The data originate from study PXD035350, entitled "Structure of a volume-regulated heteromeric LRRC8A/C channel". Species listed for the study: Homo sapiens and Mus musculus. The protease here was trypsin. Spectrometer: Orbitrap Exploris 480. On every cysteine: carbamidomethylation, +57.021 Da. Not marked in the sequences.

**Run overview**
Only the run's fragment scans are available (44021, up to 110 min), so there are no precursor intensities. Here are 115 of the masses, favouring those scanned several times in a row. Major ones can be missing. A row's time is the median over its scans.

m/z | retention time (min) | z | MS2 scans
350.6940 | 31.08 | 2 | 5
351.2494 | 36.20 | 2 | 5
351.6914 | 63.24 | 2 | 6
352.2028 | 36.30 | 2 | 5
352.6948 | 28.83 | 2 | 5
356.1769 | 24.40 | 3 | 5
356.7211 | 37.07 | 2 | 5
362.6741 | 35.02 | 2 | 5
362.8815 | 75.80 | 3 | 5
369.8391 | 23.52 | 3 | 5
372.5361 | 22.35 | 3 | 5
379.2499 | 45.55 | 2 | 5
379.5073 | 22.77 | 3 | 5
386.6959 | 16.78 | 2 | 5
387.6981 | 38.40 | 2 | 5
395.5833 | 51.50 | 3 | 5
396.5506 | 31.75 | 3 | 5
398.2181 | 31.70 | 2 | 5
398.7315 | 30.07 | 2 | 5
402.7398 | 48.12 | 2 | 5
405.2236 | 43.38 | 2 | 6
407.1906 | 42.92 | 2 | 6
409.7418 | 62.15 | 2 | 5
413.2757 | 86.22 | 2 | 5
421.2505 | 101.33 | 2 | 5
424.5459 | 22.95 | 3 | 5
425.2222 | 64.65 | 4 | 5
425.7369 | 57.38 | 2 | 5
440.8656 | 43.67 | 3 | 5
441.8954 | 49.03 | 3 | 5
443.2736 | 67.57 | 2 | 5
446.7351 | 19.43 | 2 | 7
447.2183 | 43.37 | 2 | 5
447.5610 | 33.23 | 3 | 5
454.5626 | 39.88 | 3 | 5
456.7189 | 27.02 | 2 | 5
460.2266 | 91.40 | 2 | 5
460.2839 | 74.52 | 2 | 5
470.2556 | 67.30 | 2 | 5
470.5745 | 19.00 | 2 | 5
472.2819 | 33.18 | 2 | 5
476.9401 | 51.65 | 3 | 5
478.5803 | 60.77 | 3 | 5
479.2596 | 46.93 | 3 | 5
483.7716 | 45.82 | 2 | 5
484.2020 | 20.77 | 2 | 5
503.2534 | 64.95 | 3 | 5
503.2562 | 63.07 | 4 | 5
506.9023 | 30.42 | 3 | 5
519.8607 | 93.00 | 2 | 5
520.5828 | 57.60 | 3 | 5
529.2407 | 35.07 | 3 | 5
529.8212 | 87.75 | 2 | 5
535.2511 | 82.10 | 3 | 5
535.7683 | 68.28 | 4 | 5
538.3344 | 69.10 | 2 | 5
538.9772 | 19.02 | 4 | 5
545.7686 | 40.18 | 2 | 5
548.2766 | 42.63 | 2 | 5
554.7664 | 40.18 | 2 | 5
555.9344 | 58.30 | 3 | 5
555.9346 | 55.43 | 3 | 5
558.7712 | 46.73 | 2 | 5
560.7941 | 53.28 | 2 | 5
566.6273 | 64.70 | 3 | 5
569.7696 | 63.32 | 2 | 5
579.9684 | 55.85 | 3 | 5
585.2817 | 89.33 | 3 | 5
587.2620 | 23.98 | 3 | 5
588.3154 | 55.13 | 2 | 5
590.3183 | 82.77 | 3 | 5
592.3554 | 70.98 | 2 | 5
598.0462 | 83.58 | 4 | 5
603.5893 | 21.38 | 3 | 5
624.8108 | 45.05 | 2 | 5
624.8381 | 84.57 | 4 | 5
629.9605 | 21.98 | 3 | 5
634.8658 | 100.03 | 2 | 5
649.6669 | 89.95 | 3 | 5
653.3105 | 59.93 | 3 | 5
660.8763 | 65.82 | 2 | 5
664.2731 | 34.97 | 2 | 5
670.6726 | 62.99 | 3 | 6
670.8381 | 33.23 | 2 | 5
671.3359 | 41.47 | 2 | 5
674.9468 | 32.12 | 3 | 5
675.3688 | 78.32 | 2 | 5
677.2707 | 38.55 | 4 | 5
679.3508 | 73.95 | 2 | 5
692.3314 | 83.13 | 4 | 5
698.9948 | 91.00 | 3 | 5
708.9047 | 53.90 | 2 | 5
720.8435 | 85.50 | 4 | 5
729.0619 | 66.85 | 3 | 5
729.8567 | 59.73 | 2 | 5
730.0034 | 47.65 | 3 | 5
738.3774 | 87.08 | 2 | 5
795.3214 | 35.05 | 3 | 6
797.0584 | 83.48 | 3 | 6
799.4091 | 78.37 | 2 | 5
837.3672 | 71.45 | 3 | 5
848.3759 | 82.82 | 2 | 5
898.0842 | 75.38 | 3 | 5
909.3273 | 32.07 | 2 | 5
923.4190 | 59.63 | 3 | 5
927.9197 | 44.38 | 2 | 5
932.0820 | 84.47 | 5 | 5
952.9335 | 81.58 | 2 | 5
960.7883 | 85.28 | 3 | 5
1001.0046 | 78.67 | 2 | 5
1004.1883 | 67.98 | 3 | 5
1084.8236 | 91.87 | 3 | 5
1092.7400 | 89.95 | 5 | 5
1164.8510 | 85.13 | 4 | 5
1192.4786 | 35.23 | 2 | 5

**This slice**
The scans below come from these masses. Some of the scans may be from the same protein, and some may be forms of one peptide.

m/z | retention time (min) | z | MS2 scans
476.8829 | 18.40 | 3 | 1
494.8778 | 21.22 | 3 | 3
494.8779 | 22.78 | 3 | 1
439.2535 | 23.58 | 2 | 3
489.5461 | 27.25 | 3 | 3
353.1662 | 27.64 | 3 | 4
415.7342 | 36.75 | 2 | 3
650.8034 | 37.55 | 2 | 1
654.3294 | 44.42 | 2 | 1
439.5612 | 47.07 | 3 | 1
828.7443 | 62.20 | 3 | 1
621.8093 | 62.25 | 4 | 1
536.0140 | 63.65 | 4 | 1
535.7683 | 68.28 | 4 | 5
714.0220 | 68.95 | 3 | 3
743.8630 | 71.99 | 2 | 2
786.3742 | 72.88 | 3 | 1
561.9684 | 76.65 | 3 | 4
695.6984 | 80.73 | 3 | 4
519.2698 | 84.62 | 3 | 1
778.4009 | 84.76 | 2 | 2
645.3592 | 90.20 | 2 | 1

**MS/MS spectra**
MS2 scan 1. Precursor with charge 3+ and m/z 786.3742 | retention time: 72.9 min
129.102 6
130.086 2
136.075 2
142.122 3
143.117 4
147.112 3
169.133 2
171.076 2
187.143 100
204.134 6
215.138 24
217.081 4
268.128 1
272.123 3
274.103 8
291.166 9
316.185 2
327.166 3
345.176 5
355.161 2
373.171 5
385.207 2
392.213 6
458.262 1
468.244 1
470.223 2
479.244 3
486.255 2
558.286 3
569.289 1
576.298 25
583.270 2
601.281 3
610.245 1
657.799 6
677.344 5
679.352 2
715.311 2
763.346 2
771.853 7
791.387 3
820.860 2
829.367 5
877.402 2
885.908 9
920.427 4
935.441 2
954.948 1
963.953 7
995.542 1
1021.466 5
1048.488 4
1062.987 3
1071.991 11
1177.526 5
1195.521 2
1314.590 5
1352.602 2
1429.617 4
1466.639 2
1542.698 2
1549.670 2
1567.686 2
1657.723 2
Proposed peptide: TLTDGVLDIN(deam)HEQENTPSTSGK (confidence 99%)
Protein: Liprin-alpha-1 (PPFIA1, Q13136)
Peak assignments: y1-H2O = 129.102 | y1-NH3 = 130.086 | y1 = 147.112 | a2 = 187.143 | y2 = 204.134 | b2 = 215.138 | internal TD = 217.081 | internal DGV = 272.123 | internal TDG = 274.103 | y3 = 291.166 | b3 = 316.185 | internal TDGV = 373.171 | internal DGVL = 385.207 | y4 = 392.213 | b5-H2O = 470.223 | y5 = 479.244 | y6-H2O = 558.286 | b6-H2O = 569.289 | y6 = 576.298 | y12^2+ = 657.799 | y7 = 677.344 | y13^2+ = 715.311 | y14-NH3^2+ = 763.346 | y14^2+ = 771.853 | y8 = 791.387 | y15-NH3^2+ = 820.860 | y15^2+ = 829.367 | y16-NH3^2+ = 877.402 | y16^2+ = 885.908 | y9 = 920.427 | y17^2+ = 935.441 | y18-H2O^2+ = 954.948 | y18^2+ = 963.953 | y19^2+ = 1021.466 | y10 = 1048.488 | y20-H2O^2+ = 1062.987 | y20^2+ = 1071.991 | y11 = 1177.526 | y12 = 1314.590 | y13 = 1429.617 | y14 = 1542.698 | y15 = 1657.723

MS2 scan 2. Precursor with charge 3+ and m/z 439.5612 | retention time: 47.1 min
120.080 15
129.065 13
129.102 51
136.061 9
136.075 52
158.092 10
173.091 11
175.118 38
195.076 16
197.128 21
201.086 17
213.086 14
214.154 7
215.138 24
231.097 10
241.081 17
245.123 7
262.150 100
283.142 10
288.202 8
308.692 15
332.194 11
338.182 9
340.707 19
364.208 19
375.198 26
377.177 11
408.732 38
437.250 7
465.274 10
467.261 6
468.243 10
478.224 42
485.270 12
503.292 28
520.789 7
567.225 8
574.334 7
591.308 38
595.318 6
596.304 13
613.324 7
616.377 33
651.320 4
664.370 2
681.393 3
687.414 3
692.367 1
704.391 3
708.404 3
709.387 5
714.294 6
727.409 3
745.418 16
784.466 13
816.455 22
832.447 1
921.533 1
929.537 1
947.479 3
Proposed peptide: EEEIAELKAER (confidence 99%)
Protein: Liprin-alpha-1 (PPFIA1, Q13136) (or a close relative)
Peak assignments: y1-NH3 = 158.092 | y1 = 175.118 | a2 = 231.097 | b2-H2O = 241.081 | y5^2+ = 308.692 | y6-H2O^2+ = 364.208 | y3 = 375.198 | y7^2+ = 408.732 | y8^2+ = 465.274 | y4 = 503.292 | y9-H2O^2+ = 520.789 | y5 = 616.377 | y6-H2O = 727.409 | y6 = 745.418 | y7 = 816.455 | y8 = 929.537
Probably co-isolated: QIKDQILTDSR, charge 3, m/z 439.58; its peaks: y2 = 262.150 | y3 = 377.177 | y4 = 478.224 | b4 = 485.270 | y5 = 591.308 | y6 = 704.391 | y7 = 832.447 | y8 = 947.479

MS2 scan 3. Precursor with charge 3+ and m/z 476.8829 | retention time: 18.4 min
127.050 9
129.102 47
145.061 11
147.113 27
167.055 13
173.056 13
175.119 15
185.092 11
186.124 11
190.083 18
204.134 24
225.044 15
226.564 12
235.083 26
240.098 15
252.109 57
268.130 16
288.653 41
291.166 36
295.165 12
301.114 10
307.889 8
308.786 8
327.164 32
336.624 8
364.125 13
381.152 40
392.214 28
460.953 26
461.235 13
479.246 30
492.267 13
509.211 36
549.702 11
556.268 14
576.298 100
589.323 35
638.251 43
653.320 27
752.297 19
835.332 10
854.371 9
Relative to scan 1, this peptide measures about 928.47 Da lighter. Shared peaks include scan 1's y1, y2, y3, y4, y5 and y6.
Proposed peptide: NHEQENTPSTSGK (confidence 99%)
Protein: Liprin-alpha-1 (PPFIA1, Q13136)
Peak assignments: internal SG-H2O = 127.050 | y1-H2O = 129.102 | internal SG = 145.061 | y1 = 147.113 | internal PS = 185.092 | y2-H2O = 186.124 | y2 = 204.134 | b2-NH3 = 235.083 | b2 = 252.109 | y6^2+ = 288.653 | y3 = 291.166 | b3-NH3 = 364.125 | b3 = 381.152 | y4 = 392.214 | y5-H2O = 461.235 | y5 = 479.246 | b4 = 509.211 | y6 = 576.298 | b5 = 638.251 | b6 = 752.297 | b7-H2O = 835.332

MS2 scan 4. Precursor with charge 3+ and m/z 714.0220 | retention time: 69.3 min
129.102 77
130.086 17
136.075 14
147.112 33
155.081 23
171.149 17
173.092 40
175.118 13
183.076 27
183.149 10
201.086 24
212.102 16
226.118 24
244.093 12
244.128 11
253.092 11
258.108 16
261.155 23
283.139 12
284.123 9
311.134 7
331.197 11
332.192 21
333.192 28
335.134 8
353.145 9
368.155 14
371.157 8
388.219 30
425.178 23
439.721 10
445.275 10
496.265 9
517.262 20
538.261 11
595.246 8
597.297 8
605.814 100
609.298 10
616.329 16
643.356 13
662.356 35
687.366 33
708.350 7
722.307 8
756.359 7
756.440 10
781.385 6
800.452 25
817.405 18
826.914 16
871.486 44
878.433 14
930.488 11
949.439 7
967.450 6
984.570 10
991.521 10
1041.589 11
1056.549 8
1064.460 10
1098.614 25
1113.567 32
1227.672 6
Proposed peptide: EATSVHDLNDKLENEIANK (confidence 99%)
Protein: Liprin-alpha-1 (PPFIA1, Q13136)
Peak assignments: y1-H2O = 129.102 | y1-NH3 = 130.086 | y1 = 147.112 | a2 = 173.092 | b2-H2O = 183.076 | b2 = 201.086 | y2-NH3 = 244.128 | y2 = 261.155 | b3-H2O = 284.123 | y3 = 332.192 | b4-H2O = 371.157 | y4 = 445.275 | prec-NH3^3+ = 708.350 | b7-H2O = 722.307 | y7 = 817.405 | y14^2+ = 826.914 | y8 = 930.488 | b9-H2O = 949.439 | b9 = 967.450 | b10-H2O = 1064.460
Probably co-isolated: EAGAGGLAIAVEGPSK, charge 2, m/z 713.88; its peaks: b3 = 258.108 | y3 = 331.197 | y4 = 388.219 | y5 = 517.262 | y6 = 616.329 | y7 = 687.366 | y8 = 800.452 | y9 = 871.486 | y10 = 984.570 | y11 = 1041.589 | y12 = 1098.614

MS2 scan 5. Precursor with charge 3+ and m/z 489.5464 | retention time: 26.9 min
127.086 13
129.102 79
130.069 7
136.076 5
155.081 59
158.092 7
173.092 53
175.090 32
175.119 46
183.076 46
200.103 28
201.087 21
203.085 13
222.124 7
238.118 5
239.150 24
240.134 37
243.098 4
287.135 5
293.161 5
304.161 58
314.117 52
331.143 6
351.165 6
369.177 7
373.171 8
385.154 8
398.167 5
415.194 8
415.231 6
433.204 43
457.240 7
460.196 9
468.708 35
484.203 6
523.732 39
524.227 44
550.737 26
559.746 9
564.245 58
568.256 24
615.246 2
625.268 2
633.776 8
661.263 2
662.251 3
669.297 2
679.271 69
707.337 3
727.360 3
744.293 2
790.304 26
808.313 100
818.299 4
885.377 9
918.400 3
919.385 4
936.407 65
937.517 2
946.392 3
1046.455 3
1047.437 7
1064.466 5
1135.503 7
Proposed peptide: EAMAQKEDMEER (confidence 99%)
Protein: Liprin-alpha-1 (PPFIA1, Q13136) (or a close relative)
Peak assignments: y1-NH3 = 158.092 | a2 = 173.092 | internal AM-CO = 175.090 | y1 = 175.119 | b2-H2O = 183.076 | internal AQ = 200.103 | b2 = 201.087 | internal AM = 203.085 | y2-NH3 = 287.135 | y2 = 304.161 | b3-H2O = 314.117 | internal MAQ = 331.143 | internal KED = 373.171 | b4-H2O = 385.154 | y3-H2O = 415.194 | y3 = 433.204 | internal AQKE = 457.240 | y7-NH3^2+ = 460.196 | y7^2+ = 468.708 | y8-H2O^2+ = 523.732 | y8-NH3^2+ = 524.227 | y9-NH3^2+ = 559.746 | y4 = 564.245 | y9^2+ = 568.256 | y10-NH3^2+ = 625.268 | y10^2+ = 633.776 | y5-H2O = 661.263 | y5-NH3 = 662.251 | y11^2+ = 669.297 | y5 = 679.271 | y6-H2O = 790.304 | y6 = 808.313 | b8-H2O = 885.377 | y7-H2O = 918.400 | y7-NH3 = 919.385 | y7 = 936.407 | y8-H2O = 1046.455 | y8-NH3 = 1047.437 | y8 = 1064.466 | y9 = 1135.503

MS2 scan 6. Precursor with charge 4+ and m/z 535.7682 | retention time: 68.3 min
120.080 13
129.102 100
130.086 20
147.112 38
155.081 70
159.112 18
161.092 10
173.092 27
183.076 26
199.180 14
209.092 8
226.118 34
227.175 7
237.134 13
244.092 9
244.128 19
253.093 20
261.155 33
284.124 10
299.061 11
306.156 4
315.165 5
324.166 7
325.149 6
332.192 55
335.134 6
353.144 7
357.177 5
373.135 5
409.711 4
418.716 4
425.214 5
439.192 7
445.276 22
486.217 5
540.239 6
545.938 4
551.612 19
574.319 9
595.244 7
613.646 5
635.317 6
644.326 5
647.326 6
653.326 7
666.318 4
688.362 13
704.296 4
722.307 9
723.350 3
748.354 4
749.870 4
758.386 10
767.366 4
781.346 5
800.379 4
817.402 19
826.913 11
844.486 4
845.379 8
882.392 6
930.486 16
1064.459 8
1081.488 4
Same neutral mass as scan 4, at another charge. Shared peaks include that scan's y1, y2, y3, y4, y7, y8 and y14^2+.
Proposed peptide: EATSVHDLNDKLENEIANK (confidence 99%)
Protein: Liprin-alpha-1 (PPFIA1, Q13136)
Peak assignments: y1-H2O = 129.102 | y1-NH3 = 130.086 | y1 = 147.112 | a2 = 173.092 | b2-H2O = 183.076 | internal VH = 237.134 | internal EN = 244.092 | y2-NH3 = 244.128 | internal HD = 253.093 | y2 = 261.155 | b3-H2O = 284.124 | internal SVH-H2O = 306.156 | y3-NH3 = 315.165 | internal SVH = 324.166 | y3 = 332.192 | internal LEN = 357.177 | internal ENE = 373.135 | internal TSVH = 425.214 | internal SVHD = 439.192 | y4 = 445.276 | internal LENE = 486.217 | y14^3+ = 551.612 | y5 = 574.319 | y16^3+ = 613.646 | y11^2+ = 644.326 | y17^3+ = 647.326 | b12-H2O^2+ = 653.326 | y6 = 688.362 | b7-H2O = 722.307 | y13-NH3^2+ = 749.870 | y13^2+ = 758.386 | y7-NH3 = 800.379 | y7 = 817.402 | y14^2+ = 826.913 | y8 = 930.486 | b10-H2O = 1064.459

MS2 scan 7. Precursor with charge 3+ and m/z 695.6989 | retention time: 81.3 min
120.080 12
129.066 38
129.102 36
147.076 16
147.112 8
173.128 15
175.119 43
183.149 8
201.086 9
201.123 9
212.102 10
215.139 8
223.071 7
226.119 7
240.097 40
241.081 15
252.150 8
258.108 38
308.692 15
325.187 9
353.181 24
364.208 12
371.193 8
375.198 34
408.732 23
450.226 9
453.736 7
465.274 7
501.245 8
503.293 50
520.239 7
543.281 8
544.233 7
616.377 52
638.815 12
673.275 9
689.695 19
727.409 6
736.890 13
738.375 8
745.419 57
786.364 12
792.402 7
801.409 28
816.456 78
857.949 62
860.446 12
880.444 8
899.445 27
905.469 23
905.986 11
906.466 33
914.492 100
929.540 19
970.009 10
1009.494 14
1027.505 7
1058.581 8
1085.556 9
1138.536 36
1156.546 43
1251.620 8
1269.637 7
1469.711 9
Against scan 2, the neutral mass is about 768.41 Da heavier. The peaks in common include that scan's y4, y5, y5^2+, y6, y7, y7^2+, y8 and y8^2+.
Proposed peptide: EQLLEREEEIAELKAER (confidence 99%)
Protein: Liprin-alpha-1 (PPFIA1, Q13136) (or a close relative)
Peak assignments: y1 = 175.119 | internal AE = 201.086 | b2-H2O = 240.097 | b2-NH3 = 241.081 | y4^2+ = 252.150 | b2 = 258.108 | y5^2+ = 308.692 | b3-H2O = 353.181 | y6-H2O^2+ = 364.208 | b3 = 371.193 | y3 = 375.198 | y7^2+ = 408.732 | y8^2+ = 465.274 | y4 = 503.293 | internal EREE = 544.233 | y5 = 616.377 | prec-H2O^3+ = 689.695 | y6-H2O = 727.409 | y12^2+ = 736.890 | y6 = 745.419 | y13-H2O^2+ = 792.402 | y13^2+ = 801.409 | y7 = 816.456 | y14^2+ = 857.949 | b7-H2O = 880.444 | y15-NH3^2+ = 905.986 | y15^2+ = 914.492 | y8 = 929.540 | y16-NH3^2+ = 970.009 | b8-H2O = 1009.494 | b8 = 1027.505 | y9 = 1058.581 | b9-H2O = 1138.536 | b9 = 1156.546 | b10-H2O = 1251.620 | b10 = 1269.637 | b12 = 1469.711

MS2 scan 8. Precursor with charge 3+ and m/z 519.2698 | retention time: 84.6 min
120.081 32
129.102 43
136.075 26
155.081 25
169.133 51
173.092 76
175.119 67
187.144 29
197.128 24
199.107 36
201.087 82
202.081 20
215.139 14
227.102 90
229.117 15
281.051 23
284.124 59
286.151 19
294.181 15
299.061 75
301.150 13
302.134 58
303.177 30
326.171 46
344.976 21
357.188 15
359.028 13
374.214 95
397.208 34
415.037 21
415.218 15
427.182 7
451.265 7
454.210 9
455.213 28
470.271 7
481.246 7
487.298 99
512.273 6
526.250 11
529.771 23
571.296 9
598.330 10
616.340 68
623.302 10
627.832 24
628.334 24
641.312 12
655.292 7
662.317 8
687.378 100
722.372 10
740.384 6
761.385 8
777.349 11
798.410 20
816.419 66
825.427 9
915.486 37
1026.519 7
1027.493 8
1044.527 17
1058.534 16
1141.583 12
Proposed peptide: AETLPEVEAELAQR (confidence 99%)
Protein: Liprin-alpha-1 (PPFIA1, Q13136) (or a close relative)
Peak assignments: a2 = 173.092 | y1 = 175.119 | internal TL-CO = 187.144 | internal TL-H2O = 197.128 | internal PE-CO = 199.107 | b2 = 201.087 | internal TL = 215.139 | internal PE = 227.102 | internal EV = 229.117 | b3-H2O = 284.124 | y2-NH3 = 286.151 | b3 = 302.134 | y2 = 303.177 | internal PEV = 326.171 | y3-NH3 = 357.188 | y3 = 374.214 | b4-H2O = 397.208 | b4 = 415.218 | internal PEVE = 455.213 | y4-NH3 = 470.271 | y4 = 487.298 | b5 = 512.273 | internal PEVEA = 526.250 | y10^2+ = 571.296 | y5-H2O = 598.330 | y5 = 616.340 | b6-H2O = 623.302 | y11^2+ = 627.832 | y11^2+ 13C = 628.334 | b6 = 641.312 | internal PEVEAE = 655.292 | y6 = 687.378 | b7-H2O = 722.372 | b7 = 740.384 | y7-H2O = 798.410 | y7 = 816.419 | y8 = 915.486 | y9-H2O = 1026.519 | y9 = 1044.527 | y10 = 1141.583

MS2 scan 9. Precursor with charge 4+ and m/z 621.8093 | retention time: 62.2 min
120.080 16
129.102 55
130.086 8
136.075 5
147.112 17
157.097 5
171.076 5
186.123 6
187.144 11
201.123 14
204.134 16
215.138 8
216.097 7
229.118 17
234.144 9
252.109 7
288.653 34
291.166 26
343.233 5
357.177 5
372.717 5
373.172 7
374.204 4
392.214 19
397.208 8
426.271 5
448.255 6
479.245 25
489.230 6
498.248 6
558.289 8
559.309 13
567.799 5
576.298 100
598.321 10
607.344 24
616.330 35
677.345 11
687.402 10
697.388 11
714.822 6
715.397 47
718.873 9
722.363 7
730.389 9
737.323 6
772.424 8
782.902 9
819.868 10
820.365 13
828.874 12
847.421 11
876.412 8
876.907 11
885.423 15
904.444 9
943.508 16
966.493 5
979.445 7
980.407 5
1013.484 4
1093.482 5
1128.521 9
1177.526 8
Relative to scan 3, this peptide measures about 1055.58 Da heavier. Recurring here: that scan's y1, y2, y3, y4, y5, y6 and y6^2+.
Proposed peptide: KTLTDGVLDINHEQENTPSTSGK (confidence 99%)
Protein: Liprin-alpha-1 (PPFIA1, Q13136)
Peak assignments: y1-H2O = 129.102 | y1-NH3 = 130.086 | y1 = 147.112 | internal GV = 157.097 | y2-H2O = 186.123 | internal TL-CO = 187.144 | internal LD-CO = 201.123 | y2 = 204.134 | internal TL = 215.138 | internal NT = 216.097 | internal LD = 229.118 | internal NH = 252.109 | y6^2+ = 288.653 | y3 = 291.166 | b3 = 343.233 | internal TDGV = 373.172 | y4-H2O = 374.204 | y4 = 392.214 | b4-H2O = 426.271 | y5 = 479.245 | y6-H2O = 558.289 | b5 = 559.309 | y6 = 576.298 | b6-H2O = 598.321 | b6 = 616.330 | y7 = 677.345 | a7 = 687.402 | b7-H2O = 697.388 | y13^2+ = 714.822 | b7 = 715.397 | b13^2+ = 718.873 | b14^2+ = 782.902 | y15-H2O^2+ = 819.868 | y15-NH3^2+ = 820.365 | y15^2+ = 828.874 | b15^2+ = 847.421 | y16-H2O^2+ = 876.412 | y16-NH3^2+ = 876.907 | y16^2+ = 885.423 | b16^2+ = 904.444 | b9 = 943.508 | y11 = 1177.526

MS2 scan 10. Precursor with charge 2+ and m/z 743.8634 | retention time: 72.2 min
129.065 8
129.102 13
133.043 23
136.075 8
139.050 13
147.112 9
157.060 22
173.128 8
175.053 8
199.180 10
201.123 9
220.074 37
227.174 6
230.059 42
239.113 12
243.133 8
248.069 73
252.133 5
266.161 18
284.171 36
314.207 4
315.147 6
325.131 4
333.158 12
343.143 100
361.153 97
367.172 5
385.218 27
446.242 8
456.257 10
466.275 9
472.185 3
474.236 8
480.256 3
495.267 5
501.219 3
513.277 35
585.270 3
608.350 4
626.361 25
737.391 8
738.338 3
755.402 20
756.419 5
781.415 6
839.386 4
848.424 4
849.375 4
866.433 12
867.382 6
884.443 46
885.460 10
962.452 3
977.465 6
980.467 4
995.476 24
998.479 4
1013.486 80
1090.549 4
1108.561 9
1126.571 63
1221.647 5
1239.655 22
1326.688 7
Proposed peptide: CSLLEEELGATHK (confidence 99%)
Protein: Liprin-alpha-1 (PPFIA1, Q13136)
Peak assignments: internal GA = 129.065 | y1-H2O = 129.102 | a1 = 133.043 | y1 = 147.112 | internal SL-CO = 173.128 | internal LL-CO = 199.180 | internal SL = 201.123 | a2 = 220.074 | internal LL = 227.174 | b2-H2O = 230.059 | internal TH = 239.113 | internal LE = 243.133 | b2 = 248.069 | y2-H2O = 266.161 | y2 = 284.171 | internal SLL = 314.207 | a3 = 333.158 | b3-H2O = 343.143 | b3 = 361.153 | internal GATH = 367.172 | y3 = 385.218 | a4 = 446.242 | y4 = 456.257 | b4 = 474.236 | y5-H2O = 495.267 | internal LEEE = 501.219 | y5 = 513.277 | b5-H2O = 585.270 | y6-H2O = 608.350 | y6 = 626.361 | y7-H2O = 737.391 | y7 = 755.402 | y8-H2O = 866.433 | y8 = 884.443 | y9-H2O = 995.476 | y9 = 1013.486 | y10-H2O = 1108.561 | y10 = 1126.571 | y11-H2O = 1221.647 | y11 = 1239.655 | y12 = 1326.688

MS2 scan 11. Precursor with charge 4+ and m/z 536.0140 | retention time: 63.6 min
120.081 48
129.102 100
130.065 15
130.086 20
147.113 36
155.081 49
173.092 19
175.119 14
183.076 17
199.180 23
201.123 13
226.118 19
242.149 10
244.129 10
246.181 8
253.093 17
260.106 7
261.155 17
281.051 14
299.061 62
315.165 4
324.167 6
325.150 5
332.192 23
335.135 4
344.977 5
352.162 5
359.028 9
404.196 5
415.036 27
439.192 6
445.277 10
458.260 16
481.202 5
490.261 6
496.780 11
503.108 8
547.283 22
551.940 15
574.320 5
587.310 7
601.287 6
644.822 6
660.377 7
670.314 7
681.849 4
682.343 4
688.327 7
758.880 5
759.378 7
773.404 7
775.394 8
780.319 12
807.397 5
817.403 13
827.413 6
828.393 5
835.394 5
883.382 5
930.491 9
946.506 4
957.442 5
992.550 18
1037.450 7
Compared with scan 4, the neutral mass is about 0.98 Da heavier. The peaks in common include that scan's y1, y2, y3, y4, y7 and y8. Moved by the same mass, divided by the ion's charge: scan 4's y14^2+ to 827.413.
Proposed peptide: EATSVHDLN(deam)DKLENEIANK (confidence 98%)
Protein: Liprin-alpha-1 (PPFIA1, Q13136)
Peak assignments: y1-H2O = 129.102 | y1-NH3 = 130.086 | y1 = 147.113 | a2 = 173.092 | b2-H2O = 183.076 | y2-NH3 = 244.129 | y2 = 261.155 | y3-NH3 = 315.165 | internal SVH = 324.167 | y3 = 332.192 | internal VHD = 352.162 | internal SVHD = 439.192 | y4 = 445.277 | internal HDLN(deam) = 481.202 | y14^3+ = 551.940 | y5 = 574.320 | y10^2+ = 587.310 | y11^2+ = 644.822 | y13^2+ = 758.880 | y13^2+ 13C = 759.378 | y7 = 817.403 | y14^2+ = 827.413 | b8-H2O = 835.394 | y8 = 930.491

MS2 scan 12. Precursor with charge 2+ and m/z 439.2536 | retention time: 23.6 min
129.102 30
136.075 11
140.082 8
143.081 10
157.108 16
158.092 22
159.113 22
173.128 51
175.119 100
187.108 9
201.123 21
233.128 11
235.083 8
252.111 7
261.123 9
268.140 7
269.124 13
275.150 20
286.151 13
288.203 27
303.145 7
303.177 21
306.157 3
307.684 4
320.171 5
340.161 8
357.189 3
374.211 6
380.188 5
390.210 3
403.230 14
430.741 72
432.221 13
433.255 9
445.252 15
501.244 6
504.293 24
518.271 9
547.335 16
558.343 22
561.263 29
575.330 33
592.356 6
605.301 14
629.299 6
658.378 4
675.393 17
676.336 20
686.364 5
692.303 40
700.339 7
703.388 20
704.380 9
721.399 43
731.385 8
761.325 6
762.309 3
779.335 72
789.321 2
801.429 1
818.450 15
Proposed peptide: RYLAAQR (confidence 99%)
Protein: Liprin-alpha-1 (PPFIA1, Q13136) (or a close relative)
Peak assignments: Y immonium = 136.075 | internal AA = 143.081 | y1-H2O = 157.108 | y1-NH3 = 158.092 | y1 = 175.119 | y2-NH3 = 286.151 | b2-NH3 = 303.145 | y2 = 303.177 | b2 = 320.171 | y3-NH3 = 357.189 | y3 = 374.211 | prec-NH3^2+ = 430.741 | b3 = 433.255 | y4 = 445.252 | b4 = 504.293 | a5 = 547.335 | b5 = 575.330 | a6 = 675.393 | b6-NH3 = 686.364 | b6 = 703.388 | y6 = 721.399
Probably co-isolated: VSMEEQR, charge 2, m/z 439.71; its peaks: b2 = 187.108 | y3 = 432.221 | y4 = 561.263 | y5 = 692.303 | y6 = 779.335

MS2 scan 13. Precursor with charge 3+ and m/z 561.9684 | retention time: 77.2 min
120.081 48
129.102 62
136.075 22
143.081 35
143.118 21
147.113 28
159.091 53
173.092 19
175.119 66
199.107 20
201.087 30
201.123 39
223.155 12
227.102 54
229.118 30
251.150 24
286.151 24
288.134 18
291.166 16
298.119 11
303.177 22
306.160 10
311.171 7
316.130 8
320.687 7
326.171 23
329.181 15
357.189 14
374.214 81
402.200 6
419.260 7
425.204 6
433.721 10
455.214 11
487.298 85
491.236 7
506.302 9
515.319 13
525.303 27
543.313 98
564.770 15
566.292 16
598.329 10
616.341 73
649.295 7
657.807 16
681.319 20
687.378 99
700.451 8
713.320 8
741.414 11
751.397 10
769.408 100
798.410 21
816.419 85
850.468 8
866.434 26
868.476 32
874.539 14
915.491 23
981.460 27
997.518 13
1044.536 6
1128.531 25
Relative to scan 8, this peptide measures about 128.10 Da heavier. Shared peaks include that scan's y2, y3, y4, y5, y6, y7, y8 and y9. Shifted by that mass: that scan's b2 to 329.181 (b3 here), b4 to 543.313 (b5 here), b6 to 769.408 (b7 here), b7 to 868.476 (b8 here).
Proposed peptide: KAETLPEVEAELAQR (confidence 99%)
Protein: Liprin-alpha-1 (PPFIA1, Q13136) (or a close relative)
Peak assignments: internal AE-CO = 173.092 | y1 = 175.119 | internal PE-CO = 199.107 | internal AE = 201.087 | internal EV-CO = 201.123 | internal PE = 227.102 | internal EV = 229.118 | y2-NH3 = 286.151 | y2 = 303.177 | b3-H2O = 311.171 | b6^2+ = 320.687 | internal PEV = 326.171 | b3 = 329.181 | y3-NH3 = 357.189 | y3 = 374.214 | internal PEVE = 455.214 | y4 = 487.298 | a5 = 515.319 | b5-H2O = 525.303 | b5 = 543.313 | y5-H2O = 598.329 | y5 = 616.341 | y6 = 687.378 | a7 = 741.414 | b7-H2O = 751.397 | b7 = 769.408 | y7-H2O = 798.410 | y7 = 816.419 | b8-H2O = 850.468 | b8 = 868.476 | y8 = 915.491 | b9 = 997.518 | y9 = 1044.536
Probably co-isolated: AAVEWFDGKDFQGSK, charge 3, m/z 562.27; its peaks: b2 = 143.081 | y1 = 147.113 | y3 = 291.166 | y5 = 566.292 | y6 = 681.319 | y8 = 866.434 | y9 = 981.460 | y10 = 1128.531

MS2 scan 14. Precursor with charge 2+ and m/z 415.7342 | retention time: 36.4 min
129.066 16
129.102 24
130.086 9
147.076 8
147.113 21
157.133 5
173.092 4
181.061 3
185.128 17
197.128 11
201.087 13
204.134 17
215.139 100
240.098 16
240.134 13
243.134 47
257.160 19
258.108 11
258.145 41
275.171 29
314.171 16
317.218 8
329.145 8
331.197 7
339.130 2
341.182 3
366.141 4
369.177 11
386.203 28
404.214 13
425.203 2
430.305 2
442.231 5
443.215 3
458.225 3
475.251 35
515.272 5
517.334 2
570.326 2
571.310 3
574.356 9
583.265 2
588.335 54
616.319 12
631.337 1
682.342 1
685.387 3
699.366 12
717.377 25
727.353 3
Proposed peptide: LELAEQK (confidence 99%)
Protein: Liprin-alpha-1 (PPFIA1, Q13136) (or a close relative)
Peak assignments: y1-H2O = 129.102 | y1-NH3 = 130.086 | y1 = 147.113 | internal LA-CO = 157.133 | internal AE-CO = 173.092 | internal LA = 185.128 | internal AE = 201.087 | a2 = 215.139 | internal EQ-H2O = 240.098 | b2 = 243.134 | y2-H2O = 257.160 | internal EQ = 258.108 | y2-NH3 = 258.145 | y2 = 275.171 | internal ELA = 314.171 | internal AEQ = 329.145 | y3-H2O = 386.203 | y3 = 404.214 | internal LAEQ = 442.231 | internal ELAE = 443.215 | y4-NH3 = 458.225 | y4 = 475.251 | y5-H2O = 570.326 | y5-NH3 = 571.310 | y5 = 588.335 | y6-H2O = 699.366 | y6 = 717.377

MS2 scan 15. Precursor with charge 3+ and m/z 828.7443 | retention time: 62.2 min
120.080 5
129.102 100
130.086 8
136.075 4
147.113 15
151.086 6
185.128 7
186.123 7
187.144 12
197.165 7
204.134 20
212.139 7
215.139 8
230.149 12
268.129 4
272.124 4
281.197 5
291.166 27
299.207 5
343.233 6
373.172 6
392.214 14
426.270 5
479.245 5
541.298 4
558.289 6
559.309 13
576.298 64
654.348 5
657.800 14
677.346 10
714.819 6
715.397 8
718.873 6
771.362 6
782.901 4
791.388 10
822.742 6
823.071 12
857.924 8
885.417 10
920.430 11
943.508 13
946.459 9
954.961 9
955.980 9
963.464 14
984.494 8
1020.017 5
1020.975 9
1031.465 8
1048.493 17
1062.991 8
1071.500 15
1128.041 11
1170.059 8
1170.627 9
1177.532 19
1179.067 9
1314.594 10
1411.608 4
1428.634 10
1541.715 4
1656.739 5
Same neutral mass as scan 9, at another charge and at about the same time. Recurring here: that scan's y3, y4, y5, y6, y7, y11, y13^2+ and y16^2+.
Proposed peptide: KTLTDGVLDINHEQENTPSTSGK (confidence 99%)
Protein: Liprin-alpha-1 (PPFIA1, Q13136)
Peak assignments: y1-H2O = 129.102 | y1-NH3 = 130.086 | y1 = 147.113 | y2-H2O = 186.123 | internal TL-CO = 187.144 | y2 = 204.134 | b2-H2O = 212.139 | internal TL = 215.139 | b2 = 230.149 | internal DGV = 272.124 | y3 = 291.166 | b3 = 343.233 | internal TDGV = 373.172 | y4 = 392.214 | b4-H2O = 426.270 | y5 = 479.245 | b5-H2O = 541.298 | y6-H2O = 558.289 | b5 = 559.309 | y6 = 576.298 | b12^2+ = 654.348 | y12^2+ = 657.800 | y7 = 677.346 | y13^2+ = 714.819 | b7 = 715.397 | b13^2+ = 718.873 | y14^2+ = 771.362 | b14^2+ = 782.901 | y8 = 791.388 | prec-H2O^3+ = 822.742 | prec-NH3^3+ = 823.071 | y16^2+ = 885.417 | y9 = 920.430 | b9 = 943.508 | b17-NH3^2+ = 946.459 | b17^2+ = 954.961 | y18^2+ = 963.464 | y19^2+ = 1020.975 | y10-NH3 = 1031.465 | y10 = 1048.493 | y20-NH3^2+ = 1062.991 | y20^2+ = 1071.500 | y21^2+ = 1128.041 | y22-NH3^2+ = 1170.059 | b11 = 1170.627 | y11 = 1177.532 | y12 = 1314.594 | y13-NH3 = 1411.608 | y13 = 1428.634 | y14 = 1541.715 | y15 = 1656.739

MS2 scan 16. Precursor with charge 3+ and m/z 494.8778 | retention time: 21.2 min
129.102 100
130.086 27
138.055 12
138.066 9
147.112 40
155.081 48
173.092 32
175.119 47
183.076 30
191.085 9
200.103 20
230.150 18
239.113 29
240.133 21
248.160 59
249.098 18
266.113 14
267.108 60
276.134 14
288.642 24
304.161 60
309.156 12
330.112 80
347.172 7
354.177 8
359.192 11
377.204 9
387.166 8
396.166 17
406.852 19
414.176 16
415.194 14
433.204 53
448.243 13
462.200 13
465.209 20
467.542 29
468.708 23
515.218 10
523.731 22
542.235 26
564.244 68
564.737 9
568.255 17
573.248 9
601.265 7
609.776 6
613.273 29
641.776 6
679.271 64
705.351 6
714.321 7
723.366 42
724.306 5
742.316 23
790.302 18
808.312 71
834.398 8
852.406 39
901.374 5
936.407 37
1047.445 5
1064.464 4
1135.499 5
Compared with scan 5, the neutral mass is about 15.99 Da heavier. The peaks in common include scan 5's y4, y5, y6, y7, y7^2+, y8, y9 and y9^2+. Shifted by that mass, divided by the ion's charge: that scan's y10^2+ to 641.776.
Proposed peptide: EAM(ox)AQKEDMEER (confidence 99%)
Protein: Liprin-alpha-1 (PPFIA1, Q13136) (or a close relative)
Peak assignments: a2 = 173.092 | y1 = 175.119 | b2-H2O = 183.076 | internal AQ = 200.103 | y2 = 304.161 | b3-H2O = 330.112 | y3-H2O = 415.194 | y3 = 433.204 | y7^2+ = 468.708 | y8-H2O^2+ = 523.731 | y4 = 564.244 | y9^2+ = 568.255 | y10-CH4SO^2+ = 609.776 | y10^2+ = 641.776 | y5 = 679.271 | y6-H2O = 790.302 | y6 = 808.312 | b8-H2O = 901.374 | y7 = 936.407 | y8-NH3 = 1047.445 | y8 = 1064.464 | y9 = 1135.499
Probably co-isolated: HEFQAETK, charge 2, m/z 495.24; its peaks: y1 = 147.112 | y2 = 248.160 | b2 = 267.108 | y3 = 377.204 | b3 = 414.176 | y4 = 448.243 | b4 = 542.235 | b5 = 613.273 | y6 = 723.366 | b6 = 742.316 | y7 = 852.406

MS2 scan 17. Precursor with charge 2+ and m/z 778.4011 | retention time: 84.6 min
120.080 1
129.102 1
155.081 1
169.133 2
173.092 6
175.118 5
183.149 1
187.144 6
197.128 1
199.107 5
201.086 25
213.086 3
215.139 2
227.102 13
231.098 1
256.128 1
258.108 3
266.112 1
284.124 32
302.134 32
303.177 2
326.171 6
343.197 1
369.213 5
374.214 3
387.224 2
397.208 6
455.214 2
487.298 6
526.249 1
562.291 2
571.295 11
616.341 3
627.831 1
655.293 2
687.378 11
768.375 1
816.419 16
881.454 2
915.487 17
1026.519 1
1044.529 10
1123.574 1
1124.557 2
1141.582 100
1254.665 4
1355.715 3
The same neutral mass as scan 8, at another charge and at about the same time. Shared peaks include that scan's y5, y6, y7, y8, y9, y10, y10^2+ and y11^2+.
Proposed peptide: AETLPEVEAELAQR (confidence 99%)
Protein: Liprin-alpha-1 (PPFIA1, Q13136) (or a close relative)
Peak assignments: a2 = 173.092 | y1 = 175.118 | internal TL-CO = 187.144 | internal TL-H2O = 197.128 | internal PE-CO = 199.107 | b2 = 201.086 | internal ET-H2O = 213.086 | internal TL = 215.139 | internal PE = 227.102 | internal ET = 231.098 | b3-H2O = 284.124 | b3 = 302.134 | y2 = 303.177 | internal PEV = 326.171 | y3 = 374.214 | b4-H2O = 397.208 | internal PEVE = 455.214 | y4 = 487.298 | internal PEVEA = 526.249 | y10-H2O^2+ = 562.291 | y10^2+ = 571.295 | y5 = 616.341 | y11^2+ = 627.831 | internal PEVEAE = 655.293 | y6 = 687.378 | y7 = 816.419 | y8 = 915.487 | y9-H2O = 1026.519 | y9 = 1044.529 | y10-H2O = 1123.574 | y10-NH3 = 1124.557 | y10 = 1141.582 | y11 = 1254.665 | y12 = 1355.715

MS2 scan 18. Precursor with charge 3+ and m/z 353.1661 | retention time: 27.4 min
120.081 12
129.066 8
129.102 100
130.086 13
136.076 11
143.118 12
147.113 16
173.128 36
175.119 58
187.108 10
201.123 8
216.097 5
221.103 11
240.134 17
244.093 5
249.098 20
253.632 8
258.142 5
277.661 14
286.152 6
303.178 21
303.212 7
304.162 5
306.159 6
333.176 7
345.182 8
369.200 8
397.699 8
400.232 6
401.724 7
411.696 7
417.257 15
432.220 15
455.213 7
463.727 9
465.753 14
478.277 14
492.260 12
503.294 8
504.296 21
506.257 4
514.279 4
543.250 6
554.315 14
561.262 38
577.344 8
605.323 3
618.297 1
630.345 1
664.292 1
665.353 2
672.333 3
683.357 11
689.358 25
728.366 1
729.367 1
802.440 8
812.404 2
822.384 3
Proposed peptide: MNEEHNKR (confidence 99%)
Protein: Liprin-alpha-1 (PPFIA1, Q13136) (or a close relative)
Peak assignments: y1 = 175.119 | y4^2+ = 277.661 | y2 = 303.212 | y5-H2O^2+ = 333.176 | y6-H2O^2+ = 397.699 | y3-NH3 = 400.232 | y3 = 417.257 | y7-NH3^2+ = 455.213 | y7^2+ = 463.727 | y4 = 554.315 | y5-H2O = 665.353 | y5 = 683.357 | y6 = 812.404

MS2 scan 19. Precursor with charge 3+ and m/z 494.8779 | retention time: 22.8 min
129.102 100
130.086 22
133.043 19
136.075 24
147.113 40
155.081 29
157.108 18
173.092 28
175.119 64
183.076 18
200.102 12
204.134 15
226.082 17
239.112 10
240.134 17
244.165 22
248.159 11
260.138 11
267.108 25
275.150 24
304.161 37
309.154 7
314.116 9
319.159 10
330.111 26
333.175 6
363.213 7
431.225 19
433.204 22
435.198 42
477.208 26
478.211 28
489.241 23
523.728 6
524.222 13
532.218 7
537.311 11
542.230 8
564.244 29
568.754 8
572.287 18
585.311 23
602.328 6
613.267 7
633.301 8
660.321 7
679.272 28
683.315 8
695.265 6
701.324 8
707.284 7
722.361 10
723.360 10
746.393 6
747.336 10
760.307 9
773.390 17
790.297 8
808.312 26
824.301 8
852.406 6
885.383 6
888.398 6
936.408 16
Same precursor as scan 16, but 2 min later. Recurring here: that scan's y1, y2, y3, y4, y5, y6 and y7.
Proposed peptide: EAM(ox)AQKEDMEER (confidence 99%)
Protein: Liprin-alpha-1 (PPFIA1, Q13136) (or a close relative)
Peak assignments: y1-H2O = 157.108 | a2 = 173.092 | y1 = 175.119 | b2-H2O = 183.076 | y2 = 304.161 | b3-H2O = 330.111 | y3 = 433.204 | y8-H2O^2+ = 523.728 | y8-NH3^2+ = 524.222 | y4 = 564.244 | y5 = 679.272 | y6-H2O = 790.297 | y6 = 808.312 | y7 = 936.408

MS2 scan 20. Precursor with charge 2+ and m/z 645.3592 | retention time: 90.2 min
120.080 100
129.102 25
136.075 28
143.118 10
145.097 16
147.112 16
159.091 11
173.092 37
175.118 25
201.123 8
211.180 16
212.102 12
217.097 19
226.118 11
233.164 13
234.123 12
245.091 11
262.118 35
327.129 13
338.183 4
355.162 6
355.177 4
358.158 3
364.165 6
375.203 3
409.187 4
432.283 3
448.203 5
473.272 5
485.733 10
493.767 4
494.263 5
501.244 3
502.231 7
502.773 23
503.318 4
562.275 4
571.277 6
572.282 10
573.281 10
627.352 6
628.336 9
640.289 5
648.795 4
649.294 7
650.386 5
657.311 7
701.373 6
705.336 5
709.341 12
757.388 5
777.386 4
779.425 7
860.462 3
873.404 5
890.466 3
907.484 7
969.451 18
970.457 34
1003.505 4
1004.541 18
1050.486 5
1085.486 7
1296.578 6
Proposed peptide: TALPQEFAALTK (confidence 99%)
Protein: Liprin-alpha-1 (PPFIA1, Q13136)
Peak assignments: F immonium = 120.080 | y1-H2O = 129.102 | a2 = 145.097 | y1 = 147.112 | b2 = 173.092 | internal PQE = 355.162 | y4 = 432.283 | y9-H2O^2+ = 493.767 | b5-NH3 = 494.263 | internal PQEF = 502.231 | y9^2+ = 502.773 | y5 = 503.318 | y6 = 650.386 | y7 = 779.425 | y8-NH3 = 890.466 | y8 = 907.484 | y9 = 1004.541

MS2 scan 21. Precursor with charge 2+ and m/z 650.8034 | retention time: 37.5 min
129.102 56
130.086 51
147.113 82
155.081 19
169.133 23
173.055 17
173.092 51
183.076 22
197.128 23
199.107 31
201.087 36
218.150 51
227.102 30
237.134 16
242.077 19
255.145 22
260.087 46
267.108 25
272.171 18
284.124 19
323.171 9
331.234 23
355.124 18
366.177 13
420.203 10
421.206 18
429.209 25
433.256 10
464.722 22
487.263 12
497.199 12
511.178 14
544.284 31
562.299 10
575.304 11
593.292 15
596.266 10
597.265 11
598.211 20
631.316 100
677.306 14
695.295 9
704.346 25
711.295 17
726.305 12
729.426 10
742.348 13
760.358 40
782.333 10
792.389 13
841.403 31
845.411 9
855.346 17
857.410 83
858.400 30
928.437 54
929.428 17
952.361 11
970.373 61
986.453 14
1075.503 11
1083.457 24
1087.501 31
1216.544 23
Proposed peptide: DGSLSHEEDLAK (confidence 99%)
Protein: Liprin-alpha-1 (PPFIA1, Q13136)
Peak assignments: y1-H2O = 129.102 | y1-NH3 = 130.086 | y1 = 147.113 | b2 = 173.055 | y2 = 218.150 | b3-H2O = 242.077 | b3 = 260.087 | y3 = 331.234 | y7^2+ = 421.206 | y8^2+ = 464.722 | internal HEED = 511.178 | y5 = 575.304 | y11^2+ = 593.292 | b6 = 597.265 | y6 = 704.346 | b7 = 726.305 | y7 = 841.403 | b8 = 855.346 | y8 = 928.437 | b9-H2O = 952.361 | b9 = 970.373 | b10 = 1083.457

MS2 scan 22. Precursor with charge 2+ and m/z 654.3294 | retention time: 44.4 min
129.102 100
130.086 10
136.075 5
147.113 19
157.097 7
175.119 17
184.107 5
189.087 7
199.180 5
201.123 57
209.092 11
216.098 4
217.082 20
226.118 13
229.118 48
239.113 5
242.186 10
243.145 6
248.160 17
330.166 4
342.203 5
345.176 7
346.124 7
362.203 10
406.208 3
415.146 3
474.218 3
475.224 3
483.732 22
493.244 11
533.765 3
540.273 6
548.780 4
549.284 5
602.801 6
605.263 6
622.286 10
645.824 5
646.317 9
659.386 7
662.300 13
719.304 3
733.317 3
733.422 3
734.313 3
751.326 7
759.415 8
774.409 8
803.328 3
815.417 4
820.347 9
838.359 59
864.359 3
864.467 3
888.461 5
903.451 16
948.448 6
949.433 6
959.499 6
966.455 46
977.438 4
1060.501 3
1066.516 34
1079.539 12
Proposed peptide: DLIKSEEMNTK (confidence 99%)
Protein: Liprin-alpha-1 (PPFIA1, Q13136)
Peak assignments: y1-H2O = 129.102 | y1-NH3 = 130.086 | y1 = 147.113 | internal SE-CO = 189.087 | a2 = 201.123 | internal NT = 216.098 | internal SE = 217.082 | b2 = 229.118 | internal IK = 242.186 | y2 = 248.160 | b3 = 342.203 | y3-NH3 = 345.176 | internal SEE = 346.124 | y3 = 362.203 | internal KSEE = 474.218 | y8^2+ = 483.732 | y4 = 493.244 | y9^2+ = 540.273 | y5-NH3 = 605.263 | y5 = 622.286 | y6-H2O = 733.317 | y6 = 751.326 | b7 = 815.417 | y7-H2O = 820.347 | y7 = 838.359 | y8-H2O = 948.448 | y8-NH3 = 949.433 | y8 = 966.455 | b9 = 1060.501 | y9 = 1079.539

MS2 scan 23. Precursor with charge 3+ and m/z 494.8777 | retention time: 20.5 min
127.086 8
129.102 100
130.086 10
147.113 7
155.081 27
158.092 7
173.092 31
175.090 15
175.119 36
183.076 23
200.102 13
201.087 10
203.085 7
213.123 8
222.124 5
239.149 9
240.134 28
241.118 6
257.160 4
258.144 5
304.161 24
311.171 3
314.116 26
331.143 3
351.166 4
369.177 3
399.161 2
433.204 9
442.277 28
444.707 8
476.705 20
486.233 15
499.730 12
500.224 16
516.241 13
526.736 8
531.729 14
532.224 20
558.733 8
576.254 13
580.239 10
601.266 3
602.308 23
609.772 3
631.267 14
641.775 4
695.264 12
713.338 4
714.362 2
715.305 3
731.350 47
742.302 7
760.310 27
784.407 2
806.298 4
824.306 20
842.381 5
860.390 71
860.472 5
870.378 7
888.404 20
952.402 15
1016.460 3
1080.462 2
Same precursor as scan 16. A modification may sit on another residue here, which would move the fragments between the two sites. Shared peaks include scan 16's y1, y2, y3 and y10^2+.
Proposed peptide: EAMAQKEDM(ox)EER (confidence 99%)
Protein: Liprin-alpha-1 (PPFIA1, Q13136) (or a close relative)
Peak assignments: y1-NH3 = 158.092 | a2 = 173.092 | y1 = 175.119 | b2-H2O = 183.076 | b2 = 201.087 | y2 = 304.161 | b3-H2O = 314.116 | internal MAQ = 331.143 | y3 = 433.204 | y7-CH4SO^2+ = 444.707 | y7^2+ = 476.705 | y4-CH4SO = 516.241 | y8-H2O^2+ = 531.729 | y8-NH3^2+ = 532.224 | y9^2+ = 576.254 | y4 = 580.239 | y10-CH4SO^2+ = 609.772 | y5-CH4SO = 631.267 | y10^2+ = 641.775 | y5 = 695.264 | y6-CH4SO = 760.310 | y6-H2O = 806.298 | y6 = 824.306 | y7-CH4SO = 888.404 | y7 = 952.402 | y8-CH4SO = 1016.460 | y8 = 1080.462
Probably co-isolated: KEECPAVR, charge 2, m/z 494.75; its peaks: b2 = 258.144 | y4 = 442.277 | y5 = 602.308 | b6 = 715.305 | y6 = 731.350 | y7 = 860.390

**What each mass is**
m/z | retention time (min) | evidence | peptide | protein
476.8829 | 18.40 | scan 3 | NHEQENTPSTSGK | PPFIA1
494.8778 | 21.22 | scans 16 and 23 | EAM(ox)AQKEDMEER | PPFIA1 (or a close relative)
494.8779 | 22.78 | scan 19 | EAM(ox)AQKEDMEER | PPFIA1 (or a close relative)
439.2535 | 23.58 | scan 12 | RYLAAQR | PPFIA1 (or a close relative)
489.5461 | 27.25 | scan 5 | EAMAQKEDMEER | PPFIA1 (or a close relative)
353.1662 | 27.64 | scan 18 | MNEEHNKR | PPFIA1 (or a close relative)
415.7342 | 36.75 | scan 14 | LELAEQK | PPFIA1 (or a close relative)
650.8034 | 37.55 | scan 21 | DGSLSHEEDLAK | PPFIA1
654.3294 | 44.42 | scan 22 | DLIKSEEMNTK | PPFIA1
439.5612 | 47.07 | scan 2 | EEEIAELKAER | PPFIA1 (or a close relative)
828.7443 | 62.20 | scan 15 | KTLTDGVLDINHEQENTPSTSGK | PPFIA1
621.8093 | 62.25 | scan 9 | KTLTDGVLDINHEQENTPSTSGK | PPFIA1
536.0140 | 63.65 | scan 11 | EATSVHDLN(deam)DKLENEIANK | PPFIA1
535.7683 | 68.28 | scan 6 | EATSVHDLNDKLENEIANK | PPFIA1
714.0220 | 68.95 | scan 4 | EATSVHDLNDKLENEIANK | PPFIA1
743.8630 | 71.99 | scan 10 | CSLLEEELGATHK | PPFIA1
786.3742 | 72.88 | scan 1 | TLTDGVLDIN(deam)HEQENTPSTSGK | PPFIA1
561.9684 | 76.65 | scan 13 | KAETLPEVEAELAQR | PPFIA1 (or a close relative)
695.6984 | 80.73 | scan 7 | EQLLEREEEIAELKAER | PPFIA1 (or a close relative)
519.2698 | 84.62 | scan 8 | AETLPEVEAELAQR | PPFIA1 (or a close relative)
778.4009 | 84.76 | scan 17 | AETLPEVEAELAQR | PPFIA1 (or a close relative)
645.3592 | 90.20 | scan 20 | TALPQEFAALTK | PPFIA1

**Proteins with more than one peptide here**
- Scans 1, 2, 3, 4, 5, 6, 7, 8, 9, 10, 11, 12, 13, 14, 15, 16, 17, 18, 19, 20, 21, 22 and 23: 16 peptides of Liprin-alpha-1 (PPFIA1, Q13136). These scans cover residues 84-95, 102-118, 189-201, 214-236, 240-251, 293-303, 310-321, 328-353, 371-377, 384-398 and 439-446 of its 1202 residues. 8 of the peptides could also come from a close relative.